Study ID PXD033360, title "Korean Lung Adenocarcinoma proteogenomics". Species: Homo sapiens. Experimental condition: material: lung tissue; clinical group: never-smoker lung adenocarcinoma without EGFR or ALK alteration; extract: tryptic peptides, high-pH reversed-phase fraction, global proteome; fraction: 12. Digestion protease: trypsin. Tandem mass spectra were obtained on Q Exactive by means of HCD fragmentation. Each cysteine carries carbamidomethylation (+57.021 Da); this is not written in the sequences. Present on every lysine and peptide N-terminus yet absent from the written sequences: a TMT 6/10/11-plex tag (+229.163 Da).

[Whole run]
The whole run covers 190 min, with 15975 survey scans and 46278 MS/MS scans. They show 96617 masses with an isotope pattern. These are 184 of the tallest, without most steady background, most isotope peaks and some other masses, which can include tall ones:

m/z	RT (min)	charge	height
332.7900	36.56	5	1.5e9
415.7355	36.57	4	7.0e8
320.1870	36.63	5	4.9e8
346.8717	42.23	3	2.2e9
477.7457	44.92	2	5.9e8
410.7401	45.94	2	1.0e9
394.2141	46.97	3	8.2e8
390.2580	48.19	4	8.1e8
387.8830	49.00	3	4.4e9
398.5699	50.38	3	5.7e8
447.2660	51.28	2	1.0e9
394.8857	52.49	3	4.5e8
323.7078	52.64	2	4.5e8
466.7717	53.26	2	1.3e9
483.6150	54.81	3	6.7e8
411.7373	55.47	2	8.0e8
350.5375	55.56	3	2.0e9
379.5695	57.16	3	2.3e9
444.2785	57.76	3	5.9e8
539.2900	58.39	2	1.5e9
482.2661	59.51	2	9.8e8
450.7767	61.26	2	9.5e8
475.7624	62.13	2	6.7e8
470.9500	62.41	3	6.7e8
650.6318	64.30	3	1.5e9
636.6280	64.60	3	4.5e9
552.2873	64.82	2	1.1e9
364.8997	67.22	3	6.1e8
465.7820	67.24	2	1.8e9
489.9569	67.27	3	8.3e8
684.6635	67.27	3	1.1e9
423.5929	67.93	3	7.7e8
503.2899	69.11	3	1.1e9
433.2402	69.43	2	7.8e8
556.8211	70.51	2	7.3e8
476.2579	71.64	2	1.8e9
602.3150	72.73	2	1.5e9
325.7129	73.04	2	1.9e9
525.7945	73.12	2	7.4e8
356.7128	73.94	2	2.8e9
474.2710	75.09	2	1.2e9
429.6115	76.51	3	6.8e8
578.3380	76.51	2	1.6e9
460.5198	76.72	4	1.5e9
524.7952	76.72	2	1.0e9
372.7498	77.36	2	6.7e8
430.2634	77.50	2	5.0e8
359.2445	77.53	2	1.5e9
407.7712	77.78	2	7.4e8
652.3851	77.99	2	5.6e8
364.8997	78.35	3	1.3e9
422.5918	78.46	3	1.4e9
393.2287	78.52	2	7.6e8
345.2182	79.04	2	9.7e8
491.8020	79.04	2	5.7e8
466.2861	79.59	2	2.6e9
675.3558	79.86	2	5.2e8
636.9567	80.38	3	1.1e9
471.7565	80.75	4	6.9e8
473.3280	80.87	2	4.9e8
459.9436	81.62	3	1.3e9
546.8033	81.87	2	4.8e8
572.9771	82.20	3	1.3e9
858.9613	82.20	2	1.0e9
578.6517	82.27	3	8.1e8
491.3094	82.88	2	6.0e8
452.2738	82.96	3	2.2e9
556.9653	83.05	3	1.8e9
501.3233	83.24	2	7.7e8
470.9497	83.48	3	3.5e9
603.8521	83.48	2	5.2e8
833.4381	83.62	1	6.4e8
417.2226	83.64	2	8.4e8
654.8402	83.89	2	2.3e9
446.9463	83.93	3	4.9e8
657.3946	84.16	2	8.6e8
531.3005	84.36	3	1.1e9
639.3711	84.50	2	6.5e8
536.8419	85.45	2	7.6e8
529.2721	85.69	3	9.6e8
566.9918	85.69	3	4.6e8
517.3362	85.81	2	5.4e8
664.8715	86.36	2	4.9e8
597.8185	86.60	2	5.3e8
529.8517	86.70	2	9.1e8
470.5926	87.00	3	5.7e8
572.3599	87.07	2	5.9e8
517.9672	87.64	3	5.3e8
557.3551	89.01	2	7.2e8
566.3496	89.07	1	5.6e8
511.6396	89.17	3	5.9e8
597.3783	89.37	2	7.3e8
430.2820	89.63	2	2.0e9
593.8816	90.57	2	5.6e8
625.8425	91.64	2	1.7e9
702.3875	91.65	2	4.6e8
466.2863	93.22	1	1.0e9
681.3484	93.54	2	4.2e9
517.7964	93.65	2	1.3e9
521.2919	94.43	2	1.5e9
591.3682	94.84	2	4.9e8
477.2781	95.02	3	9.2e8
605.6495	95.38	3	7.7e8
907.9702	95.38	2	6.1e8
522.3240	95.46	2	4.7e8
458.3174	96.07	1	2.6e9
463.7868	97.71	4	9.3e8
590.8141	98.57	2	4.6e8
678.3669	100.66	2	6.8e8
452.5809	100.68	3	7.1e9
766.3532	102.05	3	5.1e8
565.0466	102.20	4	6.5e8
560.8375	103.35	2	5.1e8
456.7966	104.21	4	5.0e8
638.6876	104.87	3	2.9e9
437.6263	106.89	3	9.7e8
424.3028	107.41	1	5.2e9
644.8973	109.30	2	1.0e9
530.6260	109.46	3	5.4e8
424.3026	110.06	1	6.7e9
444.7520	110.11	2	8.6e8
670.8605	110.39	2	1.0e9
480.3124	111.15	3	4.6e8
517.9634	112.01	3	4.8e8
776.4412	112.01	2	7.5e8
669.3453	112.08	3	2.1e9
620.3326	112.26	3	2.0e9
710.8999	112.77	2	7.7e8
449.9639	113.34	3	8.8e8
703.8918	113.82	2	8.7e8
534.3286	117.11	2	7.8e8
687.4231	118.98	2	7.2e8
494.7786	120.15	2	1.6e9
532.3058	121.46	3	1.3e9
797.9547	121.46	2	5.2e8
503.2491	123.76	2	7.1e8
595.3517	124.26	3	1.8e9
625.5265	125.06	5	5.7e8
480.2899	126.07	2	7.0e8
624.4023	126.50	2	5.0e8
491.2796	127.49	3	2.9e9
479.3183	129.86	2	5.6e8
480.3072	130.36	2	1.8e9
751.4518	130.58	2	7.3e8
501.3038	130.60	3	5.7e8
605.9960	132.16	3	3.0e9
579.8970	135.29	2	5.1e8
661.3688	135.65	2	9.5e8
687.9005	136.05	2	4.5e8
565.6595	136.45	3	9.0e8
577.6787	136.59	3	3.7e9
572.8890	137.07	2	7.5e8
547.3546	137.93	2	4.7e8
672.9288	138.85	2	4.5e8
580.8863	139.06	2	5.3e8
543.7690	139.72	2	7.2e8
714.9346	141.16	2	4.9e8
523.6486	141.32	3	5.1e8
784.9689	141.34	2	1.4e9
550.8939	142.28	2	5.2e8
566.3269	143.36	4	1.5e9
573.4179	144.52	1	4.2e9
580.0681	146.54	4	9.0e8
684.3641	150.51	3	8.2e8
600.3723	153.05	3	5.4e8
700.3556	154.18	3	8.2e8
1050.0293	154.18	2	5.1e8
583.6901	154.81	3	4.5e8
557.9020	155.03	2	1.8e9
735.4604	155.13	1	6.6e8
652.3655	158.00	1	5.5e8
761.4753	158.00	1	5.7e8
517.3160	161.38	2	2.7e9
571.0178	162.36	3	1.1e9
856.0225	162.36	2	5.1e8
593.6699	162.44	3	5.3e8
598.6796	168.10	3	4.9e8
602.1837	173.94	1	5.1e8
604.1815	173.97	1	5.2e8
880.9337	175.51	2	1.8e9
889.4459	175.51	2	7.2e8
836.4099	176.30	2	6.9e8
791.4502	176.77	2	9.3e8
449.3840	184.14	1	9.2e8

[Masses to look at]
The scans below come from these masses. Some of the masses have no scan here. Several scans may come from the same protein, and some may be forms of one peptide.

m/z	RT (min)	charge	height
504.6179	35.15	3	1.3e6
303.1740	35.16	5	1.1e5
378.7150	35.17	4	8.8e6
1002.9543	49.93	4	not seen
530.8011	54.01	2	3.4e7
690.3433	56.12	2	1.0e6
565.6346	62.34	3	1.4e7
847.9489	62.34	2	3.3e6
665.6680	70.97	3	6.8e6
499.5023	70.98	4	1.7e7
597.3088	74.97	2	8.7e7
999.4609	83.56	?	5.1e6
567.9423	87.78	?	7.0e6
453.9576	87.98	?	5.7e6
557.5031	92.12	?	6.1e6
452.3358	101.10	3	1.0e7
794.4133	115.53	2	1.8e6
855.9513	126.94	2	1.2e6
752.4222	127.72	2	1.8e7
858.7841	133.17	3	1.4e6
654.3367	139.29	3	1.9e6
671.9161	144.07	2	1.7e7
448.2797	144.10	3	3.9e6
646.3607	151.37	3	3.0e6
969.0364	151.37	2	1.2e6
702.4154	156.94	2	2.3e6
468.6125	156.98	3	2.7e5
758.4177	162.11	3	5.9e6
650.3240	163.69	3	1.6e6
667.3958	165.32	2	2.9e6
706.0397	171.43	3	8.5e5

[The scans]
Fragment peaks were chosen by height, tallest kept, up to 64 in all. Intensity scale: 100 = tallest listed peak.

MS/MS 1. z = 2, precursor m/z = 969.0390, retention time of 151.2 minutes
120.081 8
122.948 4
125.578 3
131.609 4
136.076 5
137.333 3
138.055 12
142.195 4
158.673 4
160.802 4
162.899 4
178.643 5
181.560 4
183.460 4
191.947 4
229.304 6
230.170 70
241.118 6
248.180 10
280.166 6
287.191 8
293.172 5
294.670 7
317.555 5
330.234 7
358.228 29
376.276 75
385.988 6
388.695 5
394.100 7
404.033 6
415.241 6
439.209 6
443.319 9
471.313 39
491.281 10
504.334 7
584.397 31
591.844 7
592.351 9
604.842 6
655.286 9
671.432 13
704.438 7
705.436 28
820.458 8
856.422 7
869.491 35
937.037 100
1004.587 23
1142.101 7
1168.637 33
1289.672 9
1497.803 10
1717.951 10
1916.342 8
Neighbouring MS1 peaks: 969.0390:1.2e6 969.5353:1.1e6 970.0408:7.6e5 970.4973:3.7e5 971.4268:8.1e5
Ions assigned:
mz,ion
376.276,y1+ +K
592.351,y3+ +TD
705.436,y4+ +L
820.458,y5+ +D
1004.587,y7+ +AL
287.191,b1+ +G
358.228,b2+ +A
471.313,b3+ +L
584.397,b4+ +L
671.432,b5+ +S
1289.672,y10-CH4SO+
869.491,b7-CH4SO+
1168.637,b10-CH4SO+
1497.803,b13-CH4SO+
330.234,a2+
443.319,a3+
937.037,precursor-CH4SO++
230.170,intact tag
Candidate: GALLSM[Oxidation]DALDLTDK [confident]

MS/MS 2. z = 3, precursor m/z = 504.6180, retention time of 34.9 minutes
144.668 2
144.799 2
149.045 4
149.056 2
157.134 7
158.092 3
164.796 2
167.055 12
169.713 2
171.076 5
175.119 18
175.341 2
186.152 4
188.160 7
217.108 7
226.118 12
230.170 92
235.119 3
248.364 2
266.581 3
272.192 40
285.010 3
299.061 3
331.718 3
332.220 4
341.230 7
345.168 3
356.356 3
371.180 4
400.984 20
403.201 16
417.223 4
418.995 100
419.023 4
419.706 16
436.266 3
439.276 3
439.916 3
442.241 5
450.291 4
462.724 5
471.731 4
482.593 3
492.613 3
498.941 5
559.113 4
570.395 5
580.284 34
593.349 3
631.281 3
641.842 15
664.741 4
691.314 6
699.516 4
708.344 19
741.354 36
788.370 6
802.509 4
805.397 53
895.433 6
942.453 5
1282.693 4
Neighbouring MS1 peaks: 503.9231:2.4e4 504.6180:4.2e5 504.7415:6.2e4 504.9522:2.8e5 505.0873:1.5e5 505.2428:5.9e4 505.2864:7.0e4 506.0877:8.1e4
Ions assigned:
mz,ion
175.119,y1+ +R
417.223,y3+ +NQ
580.284,y4+ +Y
708.344,y5+ +Q
805.397,y6+ +P
403.201,y6++
942.453,y7+ +H
471.731,y7++
570.395,b3+ +AIR
158.092,y1-NH3+
691.314,y5-NH3+
788.370,y6-NH3+
498.941,precursor-NH3+++
631.281,int. PQYNQ
230.170,intact tag
Candidate: AIRHPQYNQR [confident]

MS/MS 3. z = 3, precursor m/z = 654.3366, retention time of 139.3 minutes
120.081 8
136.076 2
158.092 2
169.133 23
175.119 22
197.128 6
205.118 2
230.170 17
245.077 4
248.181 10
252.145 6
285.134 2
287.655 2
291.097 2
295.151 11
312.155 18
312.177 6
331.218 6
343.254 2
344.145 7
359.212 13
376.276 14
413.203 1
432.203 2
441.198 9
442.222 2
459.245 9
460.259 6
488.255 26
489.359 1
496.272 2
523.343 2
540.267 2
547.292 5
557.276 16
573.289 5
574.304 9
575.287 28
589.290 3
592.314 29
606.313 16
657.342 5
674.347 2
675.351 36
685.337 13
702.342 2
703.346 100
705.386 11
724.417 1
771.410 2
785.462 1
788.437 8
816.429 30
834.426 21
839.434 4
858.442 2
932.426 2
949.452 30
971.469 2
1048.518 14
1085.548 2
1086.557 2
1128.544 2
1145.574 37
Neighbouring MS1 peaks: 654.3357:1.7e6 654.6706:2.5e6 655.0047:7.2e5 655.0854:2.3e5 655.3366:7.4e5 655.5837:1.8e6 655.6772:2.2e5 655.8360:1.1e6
Ions assigned:
mz,ion
175.119,y1+ +R
312.177,y2+ +H
459.245,y3+ +F
606.313,y4+ +F
705.386,y5+ +V
834.426,y6+ +E
949.452,y7+ +D
1048.518,y8+ +V
1145.574,y9+ +P
573.289,y9++
359.212,b1+ +E
488.255,b2+ +E
575.287,b3+ +S
703.346,b4+ +Q
816.429,b5+ +I
158.092,y1-NH3+
295.151,y2-NH3+
442.222,y3-NH3+
589.290,y4-NH3+
932.426,y7-NH3+
1128.544,y9-NH3+
557.276,b3-H2O+
685.337,b4-H2O+
331.218,a1+
460.259,a2+
547.292,a3+
675.351,a4+
788.437,a5+
169.133,int. PV-CO
197.128,int. PV
245.077,int. DE
285.134,int. FH
312.155,int. PVD
344.145,int. VDE
432.203,int. FFH
441.198,int. PVDE
540.267,int. PVDEV
120.081,immonium F
230.170,intact tag
Candidate: EESQIPVDEVFFHR [confident]

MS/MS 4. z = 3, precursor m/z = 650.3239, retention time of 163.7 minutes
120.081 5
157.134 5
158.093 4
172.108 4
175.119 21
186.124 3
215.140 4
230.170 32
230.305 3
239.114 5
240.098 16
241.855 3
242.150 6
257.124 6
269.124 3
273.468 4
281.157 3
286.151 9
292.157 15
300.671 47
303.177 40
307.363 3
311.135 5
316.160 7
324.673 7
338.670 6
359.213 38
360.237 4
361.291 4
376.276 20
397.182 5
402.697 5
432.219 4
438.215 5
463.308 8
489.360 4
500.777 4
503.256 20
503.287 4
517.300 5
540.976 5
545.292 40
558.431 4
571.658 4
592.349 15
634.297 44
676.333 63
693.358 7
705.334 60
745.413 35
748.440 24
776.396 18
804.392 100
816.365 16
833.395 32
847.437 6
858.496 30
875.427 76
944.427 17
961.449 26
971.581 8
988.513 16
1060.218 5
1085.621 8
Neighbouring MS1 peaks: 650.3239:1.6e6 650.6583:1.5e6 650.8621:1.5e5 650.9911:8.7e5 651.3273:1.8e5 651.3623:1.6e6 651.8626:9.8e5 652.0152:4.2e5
Ions assigned:
mz,ion
175.119,y1+ +R
303.177,y2+ +Q
432.219,y3+ +E
503.256,y4+ +A
634.297,y5+ +M
705.334,y6+ +A
833.395,y7+ +Q
961.449,y8+ +Q
359.213,b1+ +E
545.292,b2+ +W
676.333,b3+ +M
804.392,b4+ +Q
875.427,b5+ +A
988.513,b6+ +L
158.093,y1-NH3+
286.151,y2-NH3+
816.365,y7-NH3+
944.427,y8-NH3+
517.300,a2+
776.396,a4+
847.437,a5+
242.150,int. LQ
257.124,int. QQ
230.170,intact tag
Candidate: EWMQALQQAMAEQR [confident]

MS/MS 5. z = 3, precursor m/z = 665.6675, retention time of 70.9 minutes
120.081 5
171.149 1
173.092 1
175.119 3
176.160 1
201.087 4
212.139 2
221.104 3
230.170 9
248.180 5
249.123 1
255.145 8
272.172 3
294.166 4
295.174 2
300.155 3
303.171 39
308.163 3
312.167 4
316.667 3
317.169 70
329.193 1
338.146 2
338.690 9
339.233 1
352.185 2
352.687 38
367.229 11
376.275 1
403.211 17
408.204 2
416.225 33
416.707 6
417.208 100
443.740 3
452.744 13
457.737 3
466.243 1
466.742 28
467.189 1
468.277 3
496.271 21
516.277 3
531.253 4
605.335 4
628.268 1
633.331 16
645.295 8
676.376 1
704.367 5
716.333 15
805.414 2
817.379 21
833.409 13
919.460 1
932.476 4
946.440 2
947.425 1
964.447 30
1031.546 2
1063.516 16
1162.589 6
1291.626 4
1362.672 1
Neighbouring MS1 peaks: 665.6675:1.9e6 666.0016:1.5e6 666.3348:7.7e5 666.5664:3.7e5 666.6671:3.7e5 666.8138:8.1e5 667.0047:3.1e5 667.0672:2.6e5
Ions assigned:
mz,ion
175.119,y1+ +R
272.172,y2+ +P
329.193,y3+ +G
416.225,y4+ +S
531.253,y5+ +D
645.295,y6+ +N
716.333,y7+ +A
817.379,y8+ +T
964.447,y9+ +F
1063.516,y10+ +V
1162.589,y11+ +V
1291.626,y12+ +E
1362.672,y13+ +A
367.229,b1+ +H
496.271,b2+ +E
633.331,b3+ +H
317.169,b3++
704.367,b4+ +A
352.687,b4++
833.409,b5+ +E
417.208,b5++
932.476,b6+ +V
466.742,b6++
1031.546,b7+ +V
516.277,b7++
255.145,y2-NH3+
312.167,y3-NH3+
628.268,y6-NH3+
946.440,y9-H2O+
947.425,y9-NH3+
308.163,b3-H2O++
408.204,b5-H2O++
457.737,b6-H2O++
339.233,a1+
468.277,a2+
605.335,a3+
676.376,a4+
805.414,a5+
173.092,int. TA
201.087,int. AE
249.123,int. FT
300.155,int. AEV
338.146,int. EHA
467.189,int. EHAE
120.081,immonium F
230.170,intact tag
Candidate: HEHAEVVFTANDSGPR [confident]

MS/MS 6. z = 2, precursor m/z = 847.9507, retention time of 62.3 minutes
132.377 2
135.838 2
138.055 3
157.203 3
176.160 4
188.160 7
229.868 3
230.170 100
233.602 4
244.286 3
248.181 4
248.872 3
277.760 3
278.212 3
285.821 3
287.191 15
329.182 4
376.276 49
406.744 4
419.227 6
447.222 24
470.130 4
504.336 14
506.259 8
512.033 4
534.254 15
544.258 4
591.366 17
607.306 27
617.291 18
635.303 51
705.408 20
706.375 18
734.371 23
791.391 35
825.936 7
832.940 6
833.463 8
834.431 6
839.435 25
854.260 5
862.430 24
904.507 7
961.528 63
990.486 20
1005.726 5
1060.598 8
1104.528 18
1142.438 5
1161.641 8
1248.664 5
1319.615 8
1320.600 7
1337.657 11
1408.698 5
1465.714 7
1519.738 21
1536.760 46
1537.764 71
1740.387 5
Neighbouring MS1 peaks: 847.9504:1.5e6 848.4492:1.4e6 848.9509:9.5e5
Ions assigned:
mz,ion
376.276,y1+ +K
504.336,y2+ +Q
591.366,y3+ +S
705.408,y4+ +N
833.463,y5+ +Q
904.507,y6+ +A
961.528,y7+ +G
1060.598,y8+ +V
1161.641,y9+ +T
1248.664,y10+ +S
1408.698,y11+ +C
287.191,b1+ +G
447.222,b2+ +C
534.254,b3+ +S
635.303,b4+ +T
734.371,b5+ +V
791.391,b6+ +G
862.430,b7+ +A
990.486,b8+ +Q
1104.528,b9+ +N
1319.615,b11+ +SQ
617.291,b4-H2O+
419.227,a2+
506.259,a3+
607.306,a4+
706.375,a5+
834.431,a7+
839.435,precursor-NH3++
329.182,int. TVGA
230.170,intact tag
Candidate: GCSTVGAQNSQK [confident]

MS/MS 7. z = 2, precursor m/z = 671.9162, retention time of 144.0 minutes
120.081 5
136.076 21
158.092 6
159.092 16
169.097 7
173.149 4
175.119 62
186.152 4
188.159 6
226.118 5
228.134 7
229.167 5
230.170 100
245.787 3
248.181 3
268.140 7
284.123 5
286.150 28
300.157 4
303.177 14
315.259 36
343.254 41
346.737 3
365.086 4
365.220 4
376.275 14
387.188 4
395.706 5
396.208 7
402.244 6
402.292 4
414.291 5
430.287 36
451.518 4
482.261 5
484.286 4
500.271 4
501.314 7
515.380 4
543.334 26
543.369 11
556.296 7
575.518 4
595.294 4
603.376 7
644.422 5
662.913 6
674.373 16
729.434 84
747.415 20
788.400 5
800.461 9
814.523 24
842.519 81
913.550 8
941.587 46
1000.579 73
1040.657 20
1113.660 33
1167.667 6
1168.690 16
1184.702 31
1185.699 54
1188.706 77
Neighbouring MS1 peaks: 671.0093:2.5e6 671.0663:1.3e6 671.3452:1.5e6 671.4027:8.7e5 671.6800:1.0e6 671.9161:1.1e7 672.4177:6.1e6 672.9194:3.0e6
Ions assigned:
mz,ion
175.119,y1+ +R
303.177,y2+ +Q
402.244,y3+ +V
501.314,y4+ +V
800.461,y7+ +EGI
913.550,y8+ +L
1000.579,y9+ +S
343.254,b1+ +L
430.287,b2+ +S
543.369,b3+ +L
729.434,b5+ +EG
842.519,b6+ +I
941.587,b7+ +V
1040.657,b8+ +V
158.092,y1-NH3+
286.150,y2-NH3+
484.286,y4-NH3+
315.259,a1+
402.292,a2+
515.380,a3+
814.523,a6+
662.913,precursor-H2O++
228.134,int. VQ
300.157,int. LEG
387.188,int. SLEG
230.170,intact tag
Candidate: LSLEGIVVQR [confident]

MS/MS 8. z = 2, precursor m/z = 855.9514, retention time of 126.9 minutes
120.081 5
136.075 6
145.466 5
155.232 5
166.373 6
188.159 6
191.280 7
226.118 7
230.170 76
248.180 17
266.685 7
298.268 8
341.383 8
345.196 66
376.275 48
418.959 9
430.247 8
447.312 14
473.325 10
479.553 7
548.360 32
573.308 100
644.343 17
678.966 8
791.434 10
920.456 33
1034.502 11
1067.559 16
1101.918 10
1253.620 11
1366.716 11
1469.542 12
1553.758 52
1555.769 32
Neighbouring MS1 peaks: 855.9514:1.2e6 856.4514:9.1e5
Ions assigned:
mz,ion
376.275,y1+ +K
447.312,y2+ +A
548.360,y3+ +T
1067.559,y7+
1253.620,y9+ +DA
1366.716,y10+ +L
345.196,b1+ +D
573.308,b3+ +LD
644.343,b4+ +A
920.456,b6+ +FE
1034.502,b7+ +N
120.081,immonium F
230.170,intact tag
Candidate: DLDAFENETAK [confident]

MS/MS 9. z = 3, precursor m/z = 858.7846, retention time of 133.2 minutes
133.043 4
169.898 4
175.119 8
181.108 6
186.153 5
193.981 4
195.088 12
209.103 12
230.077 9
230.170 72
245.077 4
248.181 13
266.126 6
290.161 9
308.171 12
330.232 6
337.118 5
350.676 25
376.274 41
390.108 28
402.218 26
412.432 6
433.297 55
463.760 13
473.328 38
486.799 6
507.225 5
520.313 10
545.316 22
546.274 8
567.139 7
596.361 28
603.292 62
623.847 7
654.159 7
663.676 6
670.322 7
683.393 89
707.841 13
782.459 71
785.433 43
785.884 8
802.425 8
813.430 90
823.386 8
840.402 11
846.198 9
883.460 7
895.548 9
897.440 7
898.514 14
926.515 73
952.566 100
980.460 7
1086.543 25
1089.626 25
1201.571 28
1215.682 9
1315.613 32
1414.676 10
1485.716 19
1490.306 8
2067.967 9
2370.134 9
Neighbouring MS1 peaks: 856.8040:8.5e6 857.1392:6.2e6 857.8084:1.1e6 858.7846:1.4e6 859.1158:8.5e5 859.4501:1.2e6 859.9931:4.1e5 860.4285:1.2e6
Ions assigned:
mz,ion
376.274,y1+ +K
433.297,y2+ +G
596.361,y3+ +Y
683.393,y4+ +S
782.459,y5+ +V
895.548,y6+ +I
952.566,y7+ +G
1089.626,y8+ +H
545.316,y8++
402.218,b2+ +GD
546.274,b4+ +SG
603.292,b5+ +G
813.430,b7+ +PL
926.515,b8+ +L
1086.543,b9+ +C
1201.571,b10+ +N[Deamidated]
1315.613,b11+ +N
1414.676,b12+ +V
1485.716,b13+ +A
840.402,b15++ +HG
785.433,a7+
898.514,a8+
181.108,int. AH-CO
195.088,int. HG
209.103,int. AH
230.077,int. N[Deamidated]N
266.126,int. AHG
308.171,int. VAH
390.108,int. CN[Deamidated]N
133.043,immonium C(cam)
230.170,intact tag
Candidate: GDSGGPLLCN[Deamidated]NVAHGIVSYGK [fairly confident]

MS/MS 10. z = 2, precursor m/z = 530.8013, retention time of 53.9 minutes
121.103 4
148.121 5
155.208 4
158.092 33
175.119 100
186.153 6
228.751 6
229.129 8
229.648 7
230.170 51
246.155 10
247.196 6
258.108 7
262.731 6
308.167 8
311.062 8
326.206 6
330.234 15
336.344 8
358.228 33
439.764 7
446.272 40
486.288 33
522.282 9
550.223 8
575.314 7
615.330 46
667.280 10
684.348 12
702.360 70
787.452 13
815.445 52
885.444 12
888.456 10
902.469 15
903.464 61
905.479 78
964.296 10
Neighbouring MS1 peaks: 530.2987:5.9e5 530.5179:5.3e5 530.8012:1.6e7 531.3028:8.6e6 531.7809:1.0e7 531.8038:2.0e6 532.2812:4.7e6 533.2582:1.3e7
Ions assigned:
mz,ion
175.119,y1+ +R
246.155,y2+ +A
446.272,y4+ +SL
575.314,y5+ +E
358.228,b1+ +Q
486.288,b2+ +Q
615.330,b3+ +E
702.360,b4+ +S
815.445,b5+ +L
158.092,y1-NH3+
229.129,y2-NH3+
684.348,b4-H2O+
330.234,a1+
787.452,a5+
522.282,precursor-NH3++
258.108,int. QE
230.170,intact tag
Candidate: QQESLAR [confident]

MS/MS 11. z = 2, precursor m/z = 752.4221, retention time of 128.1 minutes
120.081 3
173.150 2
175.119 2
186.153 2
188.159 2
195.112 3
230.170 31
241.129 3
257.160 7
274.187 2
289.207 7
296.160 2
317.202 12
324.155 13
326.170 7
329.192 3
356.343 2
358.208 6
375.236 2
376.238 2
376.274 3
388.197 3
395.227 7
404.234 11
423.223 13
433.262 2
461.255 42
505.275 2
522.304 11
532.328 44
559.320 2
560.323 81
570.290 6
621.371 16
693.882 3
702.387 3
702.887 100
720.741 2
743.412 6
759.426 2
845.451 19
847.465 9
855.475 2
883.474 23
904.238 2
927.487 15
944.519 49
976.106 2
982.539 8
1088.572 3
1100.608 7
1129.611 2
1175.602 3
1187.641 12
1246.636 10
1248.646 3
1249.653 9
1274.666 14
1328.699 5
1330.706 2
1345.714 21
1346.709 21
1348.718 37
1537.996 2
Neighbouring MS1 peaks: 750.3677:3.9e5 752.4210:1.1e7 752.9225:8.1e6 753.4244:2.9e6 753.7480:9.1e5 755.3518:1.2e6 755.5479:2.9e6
Ions assigned:
mz,ion
274.187,y2+ +RV
375.236,y3+ +T
522.304,y4+ +F
621.371,y5+ +V
847.465,y7+ +PE
944.519,y8+ +P
1100.608,y10+ +GV
1187.641,y11+ +S
317.202,b1+ +S
404.234,b2+ +S
461.255,b3+ +G
560.323,b4+ +V
883.474,b7+ +PPE
982.539,b8+ +V
1129.611,b9+ +F
693.882,b11++ +TR
257.160,y2-NH3+
358.208,y3-NH3+
505.275,y4-NH3+
927.487,y8-NH3+
289.207,a1+
376.238,a2+
433.262,a3+
532.328,a4+
855.475,a7+
743.412,precursor-H2O++
195.112,int. PP
324.155,int. PPE
326.170,int. PEV
423.223,int. VPPE
570.290,int. PPEVF
120.081,immonium F
230.170,intact tag
Candidate: SSGVPPEVFTRV [confident]

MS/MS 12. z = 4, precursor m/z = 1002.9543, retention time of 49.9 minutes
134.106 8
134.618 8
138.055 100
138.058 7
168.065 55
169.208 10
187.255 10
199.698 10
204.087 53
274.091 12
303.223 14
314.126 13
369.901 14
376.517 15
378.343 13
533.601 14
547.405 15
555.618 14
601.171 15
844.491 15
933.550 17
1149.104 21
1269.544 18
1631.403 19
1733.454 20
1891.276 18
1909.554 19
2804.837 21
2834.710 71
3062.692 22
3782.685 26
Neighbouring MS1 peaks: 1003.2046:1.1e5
Ions assigned: none made
Candidate: unknown

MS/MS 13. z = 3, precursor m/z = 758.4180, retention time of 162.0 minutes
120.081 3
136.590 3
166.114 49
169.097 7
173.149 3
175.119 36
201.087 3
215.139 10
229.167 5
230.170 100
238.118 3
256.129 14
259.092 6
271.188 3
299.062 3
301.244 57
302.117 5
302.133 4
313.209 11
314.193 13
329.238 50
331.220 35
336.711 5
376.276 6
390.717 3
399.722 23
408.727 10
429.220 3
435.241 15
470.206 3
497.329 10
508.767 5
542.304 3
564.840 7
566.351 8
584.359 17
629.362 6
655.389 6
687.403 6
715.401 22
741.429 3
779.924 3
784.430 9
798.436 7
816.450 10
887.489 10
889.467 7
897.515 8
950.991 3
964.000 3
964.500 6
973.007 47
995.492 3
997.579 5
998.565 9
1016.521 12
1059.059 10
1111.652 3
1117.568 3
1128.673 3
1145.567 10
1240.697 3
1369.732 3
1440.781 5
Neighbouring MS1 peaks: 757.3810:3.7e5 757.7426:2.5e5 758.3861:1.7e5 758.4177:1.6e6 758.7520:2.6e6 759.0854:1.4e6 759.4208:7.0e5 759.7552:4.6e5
Ions assigned:
mz,ion
175.119,y1+ +R
331.220,y2+ +R
166.114,y2++
336.711,y5++ +ILD
1128.673,y9+
564.840,y9++
629.362,y10++ +E
779.924,y13++ +TAE
973.007,y17++
329.238,b1+ +V
497.329,b3+ +PA
584.359,b4+ +S
715.401,b5+ +M
816.450,b6+ +T
887.489,b7+ +A
1016.521,b8+ +E
1145.567,b9+ +E
313.209,y2-H2O+
314.193,y2-NH3+
429.220,y3-NH3+
542.304,y4-NH3+
655.389,y5-NH3+
784.430,y6-NH3+
897.515,y7-NH3+
997.579,y8-H2O+
998.565,y8-NH3+
1111.652,y9-NH3+
1240.697,y10-NH3+
1369.732,y11-NH3+
1440.781,y12-NH3+
964.000,y17-H2O++
964.500,y17-NH3++
566.351,b4-H2O+
798.436,b6-H2O+
301.244,a1+
687.403,a5+
1117.568,a9+
169.097,int. PA
201.087,int. AE
215.139,int. LT
238.118,int. PAS-H2O
256.129,int. PAS
259.092,int. EE
302.133,int. TAE
230.170,intact tag
Candidate: VPASMTAEELTLEILDRR [confident]

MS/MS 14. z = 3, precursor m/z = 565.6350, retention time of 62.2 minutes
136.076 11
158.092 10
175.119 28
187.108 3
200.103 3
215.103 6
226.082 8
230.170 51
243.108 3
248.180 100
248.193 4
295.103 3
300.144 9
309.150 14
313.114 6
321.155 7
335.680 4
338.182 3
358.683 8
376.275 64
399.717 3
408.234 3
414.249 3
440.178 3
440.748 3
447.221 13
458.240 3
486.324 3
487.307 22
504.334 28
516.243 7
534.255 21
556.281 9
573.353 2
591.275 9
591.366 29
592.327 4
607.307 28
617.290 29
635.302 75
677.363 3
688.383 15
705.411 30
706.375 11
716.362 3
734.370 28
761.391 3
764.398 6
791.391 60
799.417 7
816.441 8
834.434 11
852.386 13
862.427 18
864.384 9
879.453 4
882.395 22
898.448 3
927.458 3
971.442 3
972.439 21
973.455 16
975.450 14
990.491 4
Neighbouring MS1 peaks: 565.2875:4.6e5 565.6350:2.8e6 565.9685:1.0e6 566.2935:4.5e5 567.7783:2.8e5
The same neutral mass as scan 6, in a different charge state and at about the same time. The peaks in common include that scan's b5+, b6+, b7+, b8+, y1+, y2+, y3+ and y4+.
Ions assigned:
mz,ion
376.275,y1+ +K
504.334,y2+ +Q
591.366,y3+ +S
705.411,y4+ +N
447.221,b2+ +GC
534.255,b3+ +S
635.302,b4+ +T
734.370,b5+ +V
791.391,b6+ +G
862.427,b7+ +A
990.491,b8+ +Q
486.324,y2-H2O+
487.307,y2-NH3+
573.353,y3-H2O+
688.383,y4-NH3+
816.441,y5-NH3+
408.234,y5-H2O++
516.243,b3-H2O+
617.290,b4-H2O+
716.362,b5-H2O+
973.455,b8-NH3+
607.307,a4+
706.375,a5+
834.434,a7+
200.103,int. AQ
243.108,int. QN
230.170,intact tag
Candidate: GCSTVGAQNSQK [confident]

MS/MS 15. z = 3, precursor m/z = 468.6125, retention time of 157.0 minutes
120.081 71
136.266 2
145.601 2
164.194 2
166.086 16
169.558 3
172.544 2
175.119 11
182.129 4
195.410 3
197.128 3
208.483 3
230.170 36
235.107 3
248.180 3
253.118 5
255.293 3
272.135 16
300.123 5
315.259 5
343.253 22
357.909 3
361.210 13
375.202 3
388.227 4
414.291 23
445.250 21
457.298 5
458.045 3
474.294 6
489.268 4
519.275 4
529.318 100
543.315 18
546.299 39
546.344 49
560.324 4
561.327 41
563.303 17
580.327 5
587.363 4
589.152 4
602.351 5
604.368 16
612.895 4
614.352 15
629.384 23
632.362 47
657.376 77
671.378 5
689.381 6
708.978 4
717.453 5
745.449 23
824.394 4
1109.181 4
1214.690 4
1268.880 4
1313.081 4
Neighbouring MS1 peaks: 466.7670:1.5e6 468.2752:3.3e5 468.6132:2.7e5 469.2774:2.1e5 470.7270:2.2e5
Ions assigned:
mz,ion
175.119,y1+ +R
388.227,y3+ +VN
445.250,y4+ +G
546.299,y5+ +T
361.210,b1+ +M
474.294,b2+ +L
561.327,b3+ +S
632.362,b4+ +A
745.449,b5+ +L
272.135,y2-NH3+
543.315,b3-H2O+
614.352,b4-H2O+
604.368,a4+
717.453,a5+
230.170,intact tag
Candidate: MLSALLTGVNR [confident]

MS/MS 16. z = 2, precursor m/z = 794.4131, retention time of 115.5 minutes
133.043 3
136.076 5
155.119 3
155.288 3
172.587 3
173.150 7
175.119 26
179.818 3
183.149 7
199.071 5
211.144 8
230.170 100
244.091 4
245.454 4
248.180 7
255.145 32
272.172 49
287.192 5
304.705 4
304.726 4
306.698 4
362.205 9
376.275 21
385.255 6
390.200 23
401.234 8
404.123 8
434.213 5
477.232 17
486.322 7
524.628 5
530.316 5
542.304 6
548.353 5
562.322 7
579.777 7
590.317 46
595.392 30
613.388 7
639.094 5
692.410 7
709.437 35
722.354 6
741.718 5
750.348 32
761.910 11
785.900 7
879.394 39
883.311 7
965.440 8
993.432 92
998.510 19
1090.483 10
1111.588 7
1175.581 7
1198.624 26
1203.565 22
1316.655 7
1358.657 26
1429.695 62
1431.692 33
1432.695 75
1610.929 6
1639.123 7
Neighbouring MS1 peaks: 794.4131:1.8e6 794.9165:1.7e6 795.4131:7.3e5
Ions assigned:
mz,ion
175.119,y1+ +R
272.172,y2+ +P
385.255,y3+ +I
595.392,y5+ +PI
709.437,y6+ +N
998.510,y8+ +CE
1111.588,y9+ +I
1198.624,y10+ +S
390.200,b1+ +C
477.232,b2+ +S
590.317,b3+ +I
750.348,b4+ +C
879.394,b5+ +E
993.432,b6+ +N
1090.483,b7+ +P
1203.565,b8+ +I
1316.655,b9+ +I
255.145,y2-NH3+
692.410,y6-NH3+
362.205,a1+
562.322,a3+
722.354,a4+
965.440,a6+
1175.581,a8+
785.900,precursor-NH3++
183.149,int. PI-CO
211.144,int. PI
244.091,int. EN
404.123,int. CEN
133.043,immonium C(cam)
230.170,intact tag
Candidate: CSICENPIIPR [confident]

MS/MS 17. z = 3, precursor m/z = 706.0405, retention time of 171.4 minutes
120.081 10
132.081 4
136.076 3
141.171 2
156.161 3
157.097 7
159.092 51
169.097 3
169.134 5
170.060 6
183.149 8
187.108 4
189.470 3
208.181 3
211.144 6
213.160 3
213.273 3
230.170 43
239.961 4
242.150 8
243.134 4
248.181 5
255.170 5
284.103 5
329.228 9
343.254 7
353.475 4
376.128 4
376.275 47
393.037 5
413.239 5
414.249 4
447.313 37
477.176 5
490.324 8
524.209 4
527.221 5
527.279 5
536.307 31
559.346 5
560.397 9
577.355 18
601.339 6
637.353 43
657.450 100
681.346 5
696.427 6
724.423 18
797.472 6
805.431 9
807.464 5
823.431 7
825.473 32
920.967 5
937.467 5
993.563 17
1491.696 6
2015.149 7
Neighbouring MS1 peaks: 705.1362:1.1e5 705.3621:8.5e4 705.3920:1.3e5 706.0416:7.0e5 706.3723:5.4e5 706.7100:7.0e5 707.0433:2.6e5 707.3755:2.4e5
Ions assigned:
mz,ion
376.275,y1+ +K
536.307,y2+ +C
637.353,y3+ +T
823.431,y4+ +W
937.467,y5+ +N
343.254,b1+ +L
490.324,b2+ +F
577.355,b3+ +S
724.423,b4+ +F
825.473,b5+ +T
993.563,b7+ +PA
805.431,y4-H2O+
559.346,b3-H2O+
807.464,b5-H2O+
696.427,a4+
797.472,a5+
169.097,int. PA
120.081,immonium F
159.092,immonium W
230.170,intact tag
Candidate: LFSFTPAWNWTCK [confident]

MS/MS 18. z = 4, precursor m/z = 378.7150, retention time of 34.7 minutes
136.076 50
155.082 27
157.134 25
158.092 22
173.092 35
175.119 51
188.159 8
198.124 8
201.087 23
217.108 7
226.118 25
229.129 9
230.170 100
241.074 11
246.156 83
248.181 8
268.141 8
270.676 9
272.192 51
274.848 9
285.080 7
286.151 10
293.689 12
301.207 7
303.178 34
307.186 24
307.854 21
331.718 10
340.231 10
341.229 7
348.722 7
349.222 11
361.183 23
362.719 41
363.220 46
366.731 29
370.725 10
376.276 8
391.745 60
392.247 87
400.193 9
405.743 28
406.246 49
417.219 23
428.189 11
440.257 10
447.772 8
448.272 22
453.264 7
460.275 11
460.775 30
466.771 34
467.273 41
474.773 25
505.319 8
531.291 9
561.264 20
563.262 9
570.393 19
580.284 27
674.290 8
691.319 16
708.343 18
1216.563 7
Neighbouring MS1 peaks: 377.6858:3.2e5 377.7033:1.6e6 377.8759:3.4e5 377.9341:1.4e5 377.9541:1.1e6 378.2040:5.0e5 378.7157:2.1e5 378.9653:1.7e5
The same neutral mass as scan 2, in a different charge state and at about the same time. The peaks in common include that scan's b3+, y1+, y3+, y4+ and y5+.
Ions assigned:
mz,ion
175.119,y1+ +R
303.178,y2+ +Q
417.219,y3+ +N
580.284,y4+ +Y
708.343,y5+ +Q
301.207,b1+ +A
570.393,b3+ +IR
158.092,y1-NH3+
286.151,y2-NH3+
400.193,y3-NH3+
563.262,y4-NH3+
691.319,y5-NH3+
136.076,immonium Y
230.170,intact tag
Candidate: AIRHPQYNQR [confident]

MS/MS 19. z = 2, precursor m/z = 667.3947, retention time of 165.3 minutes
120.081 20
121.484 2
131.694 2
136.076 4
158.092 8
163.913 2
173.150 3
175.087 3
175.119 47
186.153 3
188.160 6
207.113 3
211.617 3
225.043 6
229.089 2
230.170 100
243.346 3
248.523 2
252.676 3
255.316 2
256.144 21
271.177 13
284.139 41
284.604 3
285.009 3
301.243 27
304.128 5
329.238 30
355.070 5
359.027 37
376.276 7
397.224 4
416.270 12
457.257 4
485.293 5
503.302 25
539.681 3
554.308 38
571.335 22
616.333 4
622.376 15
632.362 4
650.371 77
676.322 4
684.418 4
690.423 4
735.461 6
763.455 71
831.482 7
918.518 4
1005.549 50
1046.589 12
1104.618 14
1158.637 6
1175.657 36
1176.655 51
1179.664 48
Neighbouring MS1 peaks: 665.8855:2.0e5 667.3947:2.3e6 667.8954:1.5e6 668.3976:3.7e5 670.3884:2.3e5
Ions assigned:
mz,ion
175.119,y1+ +R
571.335,y4+ +PWI
684.418,y5+ +L
831.482,y6+ +F
918.518,y7+ +S
1005.549,y8+ +S
329.238,b1+ +V
416.270,b2+ +S
503.302,b3+ +S
650.371,b4+ +F
763.455,b5+ +L
1046.589,b7+ +PW
158.092,y1-NH3+
271.177,y2-NH3+
457.257,y3-NH3+
554.308,y4-NH3+
485.293,b3-H2O+
632.362,b4-H2O+
301.243,a1+
622.376,a4+
735.461,a5+
256.144,int. PW-CO
284.139,int. PW
397.224,int. LPW
120.081,immonium F
230.170,intact tag
Candidate: VSSFLPWIR [confident]

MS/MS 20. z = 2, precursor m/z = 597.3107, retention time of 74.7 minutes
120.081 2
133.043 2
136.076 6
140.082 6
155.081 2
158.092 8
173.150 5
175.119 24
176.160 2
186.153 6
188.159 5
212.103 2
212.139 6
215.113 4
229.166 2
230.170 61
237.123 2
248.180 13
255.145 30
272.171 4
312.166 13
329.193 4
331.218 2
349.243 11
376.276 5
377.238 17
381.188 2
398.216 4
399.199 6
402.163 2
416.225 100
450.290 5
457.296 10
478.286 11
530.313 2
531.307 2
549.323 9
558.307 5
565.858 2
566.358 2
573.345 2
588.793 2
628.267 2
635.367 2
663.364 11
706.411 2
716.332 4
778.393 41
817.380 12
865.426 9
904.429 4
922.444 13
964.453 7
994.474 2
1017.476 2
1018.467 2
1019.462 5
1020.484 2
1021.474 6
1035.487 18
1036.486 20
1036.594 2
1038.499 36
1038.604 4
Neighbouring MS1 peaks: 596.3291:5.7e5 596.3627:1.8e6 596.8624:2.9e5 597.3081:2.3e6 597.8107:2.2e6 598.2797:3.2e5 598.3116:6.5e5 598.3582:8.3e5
Against scan 5, this peptide measures about 801.37 Da lighter. Shared peaks include that scan's y1+, y2+, y3+, y4+, y7+ and y8+.
Ions assigned:
mz,ion
175.119,y1+ +R
272.171,y2+ +P
329.193,y3+ +G
416.225,y4+ +S
716.332,y7+ +AND
817.380,y8+ +T
377.238,b1+ +F
478.286,b2+ +T
549.323,b3+ +A
663.364,b4+ +N
778.393,b5+ +D
865.426,b6+ +S
922.444,b7+ +G
158.092,y1-NH3+
255.145,y2-NH3+
312.166,y3-NH3+
398.216,y4-H2O+
399.199,y4-NH3+
628.267,y6-NH3+
531.307,b3-H2O+
904.429,b7-H2O+
349.243,a1+
450.290,a2+
635.367,a4+
588.793,precursor-NH3++
155.081,int. GP
402.163,int. TAND
120.081,immonium F
230.170,intact tag
Candidate: FTANDSGPR [confident]

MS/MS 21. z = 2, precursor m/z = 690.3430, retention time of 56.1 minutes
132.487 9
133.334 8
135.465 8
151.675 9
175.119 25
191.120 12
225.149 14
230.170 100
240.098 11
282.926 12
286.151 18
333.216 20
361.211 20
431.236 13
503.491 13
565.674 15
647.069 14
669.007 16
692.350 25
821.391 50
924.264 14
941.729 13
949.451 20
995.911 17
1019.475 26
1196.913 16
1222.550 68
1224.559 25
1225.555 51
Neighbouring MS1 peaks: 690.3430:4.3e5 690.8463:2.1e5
Ions assigned:
mz,ion
175.119,y1+ +R
431.236,y3+ +QQ
1019.475,y8+
361.211,b1+ +M
692.350,b4+ +TTE
821.391,b5+ +E
949.451,b6+ +Q
286.151,y2-NH3+
333.216,a1+
230.170,intact tag
Candidate: MTTEEQQQR [leaning]

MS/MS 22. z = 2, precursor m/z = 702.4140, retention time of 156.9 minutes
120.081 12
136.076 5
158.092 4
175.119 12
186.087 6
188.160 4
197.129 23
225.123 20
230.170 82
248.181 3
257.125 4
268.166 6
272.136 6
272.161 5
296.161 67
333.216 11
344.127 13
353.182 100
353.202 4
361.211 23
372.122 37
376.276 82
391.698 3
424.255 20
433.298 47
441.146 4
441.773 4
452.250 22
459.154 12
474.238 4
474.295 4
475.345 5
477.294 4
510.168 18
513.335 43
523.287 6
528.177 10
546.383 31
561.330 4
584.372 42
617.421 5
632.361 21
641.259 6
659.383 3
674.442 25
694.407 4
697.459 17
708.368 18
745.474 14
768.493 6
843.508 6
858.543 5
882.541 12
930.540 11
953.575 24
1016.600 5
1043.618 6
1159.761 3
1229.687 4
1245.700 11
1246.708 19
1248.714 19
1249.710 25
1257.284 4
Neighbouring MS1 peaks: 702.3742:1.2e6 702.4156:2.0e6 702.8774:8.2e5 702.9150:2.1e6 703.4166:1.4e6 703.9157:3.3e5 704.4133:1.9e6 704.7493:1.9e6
Same neutral mass as scan 15, at another charge and at about the same time. The peaks in common include that scan's b1+, b2+, b3+, b4+ and y1+.
Ions assigned:
mz,ion
175.119,y1+ +R
659.383,y6+
843.508,y8+ +AL
930.540,y9+ +S
1043.618,y10+ +L
361.211,b1+ +M
474.295,b2+ +L
561.330,b3+ +S
632.361,b4+ +A
858.543,b6+ +LL
1016.600,b8+ +TG
158.092,y1-NH3+
272.136,y2-NH3+
333.216,a1+
230.170,intact tag
Candidate: MLSALLTGVNR [fairly confident]

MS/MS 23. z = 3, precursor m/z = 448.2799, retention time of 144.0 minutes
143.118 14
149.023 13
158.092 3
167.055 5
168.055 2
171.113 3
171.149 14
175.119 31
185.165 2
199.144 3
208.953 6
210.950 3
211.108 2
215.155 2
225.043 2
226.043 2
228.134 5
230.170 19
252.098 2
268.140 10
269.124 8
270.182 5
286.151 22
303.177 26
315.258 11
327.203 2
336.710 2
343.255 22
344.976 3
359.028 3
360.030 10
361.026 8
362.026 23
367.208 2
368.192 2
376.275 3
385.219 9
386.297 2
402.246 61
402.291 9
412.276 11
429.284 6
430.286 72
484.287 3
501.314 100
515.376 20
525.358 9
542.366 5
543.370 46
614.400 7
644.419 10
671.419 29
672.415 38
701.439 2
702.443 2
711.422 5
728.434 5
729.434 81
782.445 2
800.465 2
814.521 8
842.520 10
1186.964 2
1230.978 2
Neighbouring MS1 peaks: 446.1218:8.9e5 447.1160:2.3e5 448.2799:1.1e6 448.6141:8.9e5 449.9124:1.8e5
The same neutral mass as scan 7, at another charge and at about the same time. The peaks in common include scan 7's b3+, b5+, b6+, y1+, y2+, y3+, y4+ and y7+.
Ions assigned:
mz,ion
175.119,y1+ +R
303.177,y2+ +Q
402.246,y3+ +V
501.314,y4+ +V
614.400,y5+ +I
671.419,y6+ +G
800.465,y7+ +E
343.255,b1+ +L
430.286,b2+ +S
543.370,b3+ +L
672.415,b4+ +E
729.434,b5+ +G
842.520,b6+ +I
158.092,y1-NH3+
286.151,y2-NH3+
385.219,y3-NH3+
484.287,y4-NH3+
782.445,y7-H2O+
412.276,b2-H2O+
525.358,b3-H2O+
711.422,b5-H2O+
315.258,a1+
402.291,a2+
515.376,a3+
644.419,a4+
701.439,a5+
814.521,a6+
143.118,int. GI-CO
171.113,int. GI
171.149,int. VV-CO
199.144,int. VV
228.134,int. VQ
270.182,int. GIV
327.203,int. VVQ
230.170,intact tag
Candidate: LSLEGIVVQR [confident]

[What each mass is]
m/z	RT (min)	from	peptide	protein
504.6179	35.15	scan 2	AIRHPQYNQR	CTSG
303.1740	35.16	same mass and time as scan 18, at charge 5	AIRHPQYNQR	CTSG
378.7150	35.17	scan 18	AIRHPQYNQR	CTSG
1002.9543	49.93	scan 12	unknown	-
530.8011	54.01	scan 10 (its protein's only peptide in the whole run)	QQESLAR	BCKDHA (rests on one peptide)
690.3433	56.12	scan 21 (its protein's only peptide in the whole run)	MTTEEQQQR (uncertain)	IRF2BP1, if the peptide is right (rests on one peptide)
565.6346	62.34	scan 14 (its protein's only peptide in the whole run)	GCSTVGAQNSQK	CD177 (rests on one peptide)
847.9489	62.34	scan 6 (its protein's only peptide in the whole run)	GCSTVGAQNSQK	CD177 (rests on one peptide)
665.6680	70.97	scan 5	HEHAEVVFTANDSGPR	TTR
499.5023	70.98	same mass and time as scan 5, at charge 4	HEHAEVVFTANDSGPR	TTR
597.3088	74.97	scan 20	FTANDSGPR	TTR
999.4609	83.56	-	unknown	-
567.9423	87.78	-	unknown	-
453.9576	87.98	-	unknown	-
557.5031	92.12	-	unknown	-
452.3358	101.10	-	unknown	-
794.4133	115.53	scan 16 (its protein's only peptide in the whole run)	CSICENPIIPR	FBLIM1 (rests on one peptide)
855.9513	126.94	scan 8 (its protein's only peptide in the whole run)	DLDAFENETAK	CHD1L (rests on one peptide)
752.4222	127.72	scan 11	SSGVPPEVFTRV	CTSG
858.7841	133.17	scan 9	GDSGGPLLCN[Deamidated]NVAHGIVSYGK	CTSG
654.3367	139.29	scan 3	EESQIPVDEVFFHR	CEBPZ
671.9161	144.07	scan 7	LSLEGIVVQR	GTF2F2
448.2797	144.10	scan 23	LSLEGIVVQR	GTF2F2
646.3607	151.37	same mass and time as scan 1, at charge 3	GALLSM[Oxidation]DALDLTDK	PYCARD
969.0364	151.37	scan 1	GALLSM[Oxidation]DALDLTDK	PYCARD
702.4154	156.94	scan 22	MLSALLTGVNR	CEBPZ
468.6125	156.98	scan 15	MLSALLTGVNR	CEBPZ
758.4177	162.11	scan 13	VPASMTAEELTLEILDRR	ARAP1
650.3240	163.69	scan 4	EWMQALQQAMAEQR	ARAP1
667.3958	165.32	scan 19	VSSFLPWIR	CTSG
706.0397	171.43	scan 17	LFSFTPAWNWTCK	PYCARD

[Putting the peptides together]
- Scans 1 and 17: 2 peptides of Apoptosis-associated speck-like protein containing a CARD (PYCARD, Q9ULZ3). These scans cover residues 42-55 and 162-174 of its 195 residues.
- Scans 2, 9, 11, 18 and 19: 4 peptides of Cathepsin G (CTSG, P08311). These scans cover residues 94-103 and 199-239 of its 255 residues.
- Scans 3, 15 and 22: 2 peptides of CCAAT/enhancer-binding protein zeta (CEBPZ, Q03701). These scans cover residues 482-492 and 803-816 of its 1054 residues.
- Scans 4 and 13: 2 peptides of Arf-GAP with Rho-GAP domain, ANK repeat and PH domain-containing protein 1 (ARAP1, Q96P48). These scans cover residues 409-422 and 1193-1210 of its 1450 residues.
- Scans 5 and 20: 2 peptides of Transthyretin (TTR, P02766). These scans cover residues 108-123 of its 147 residues.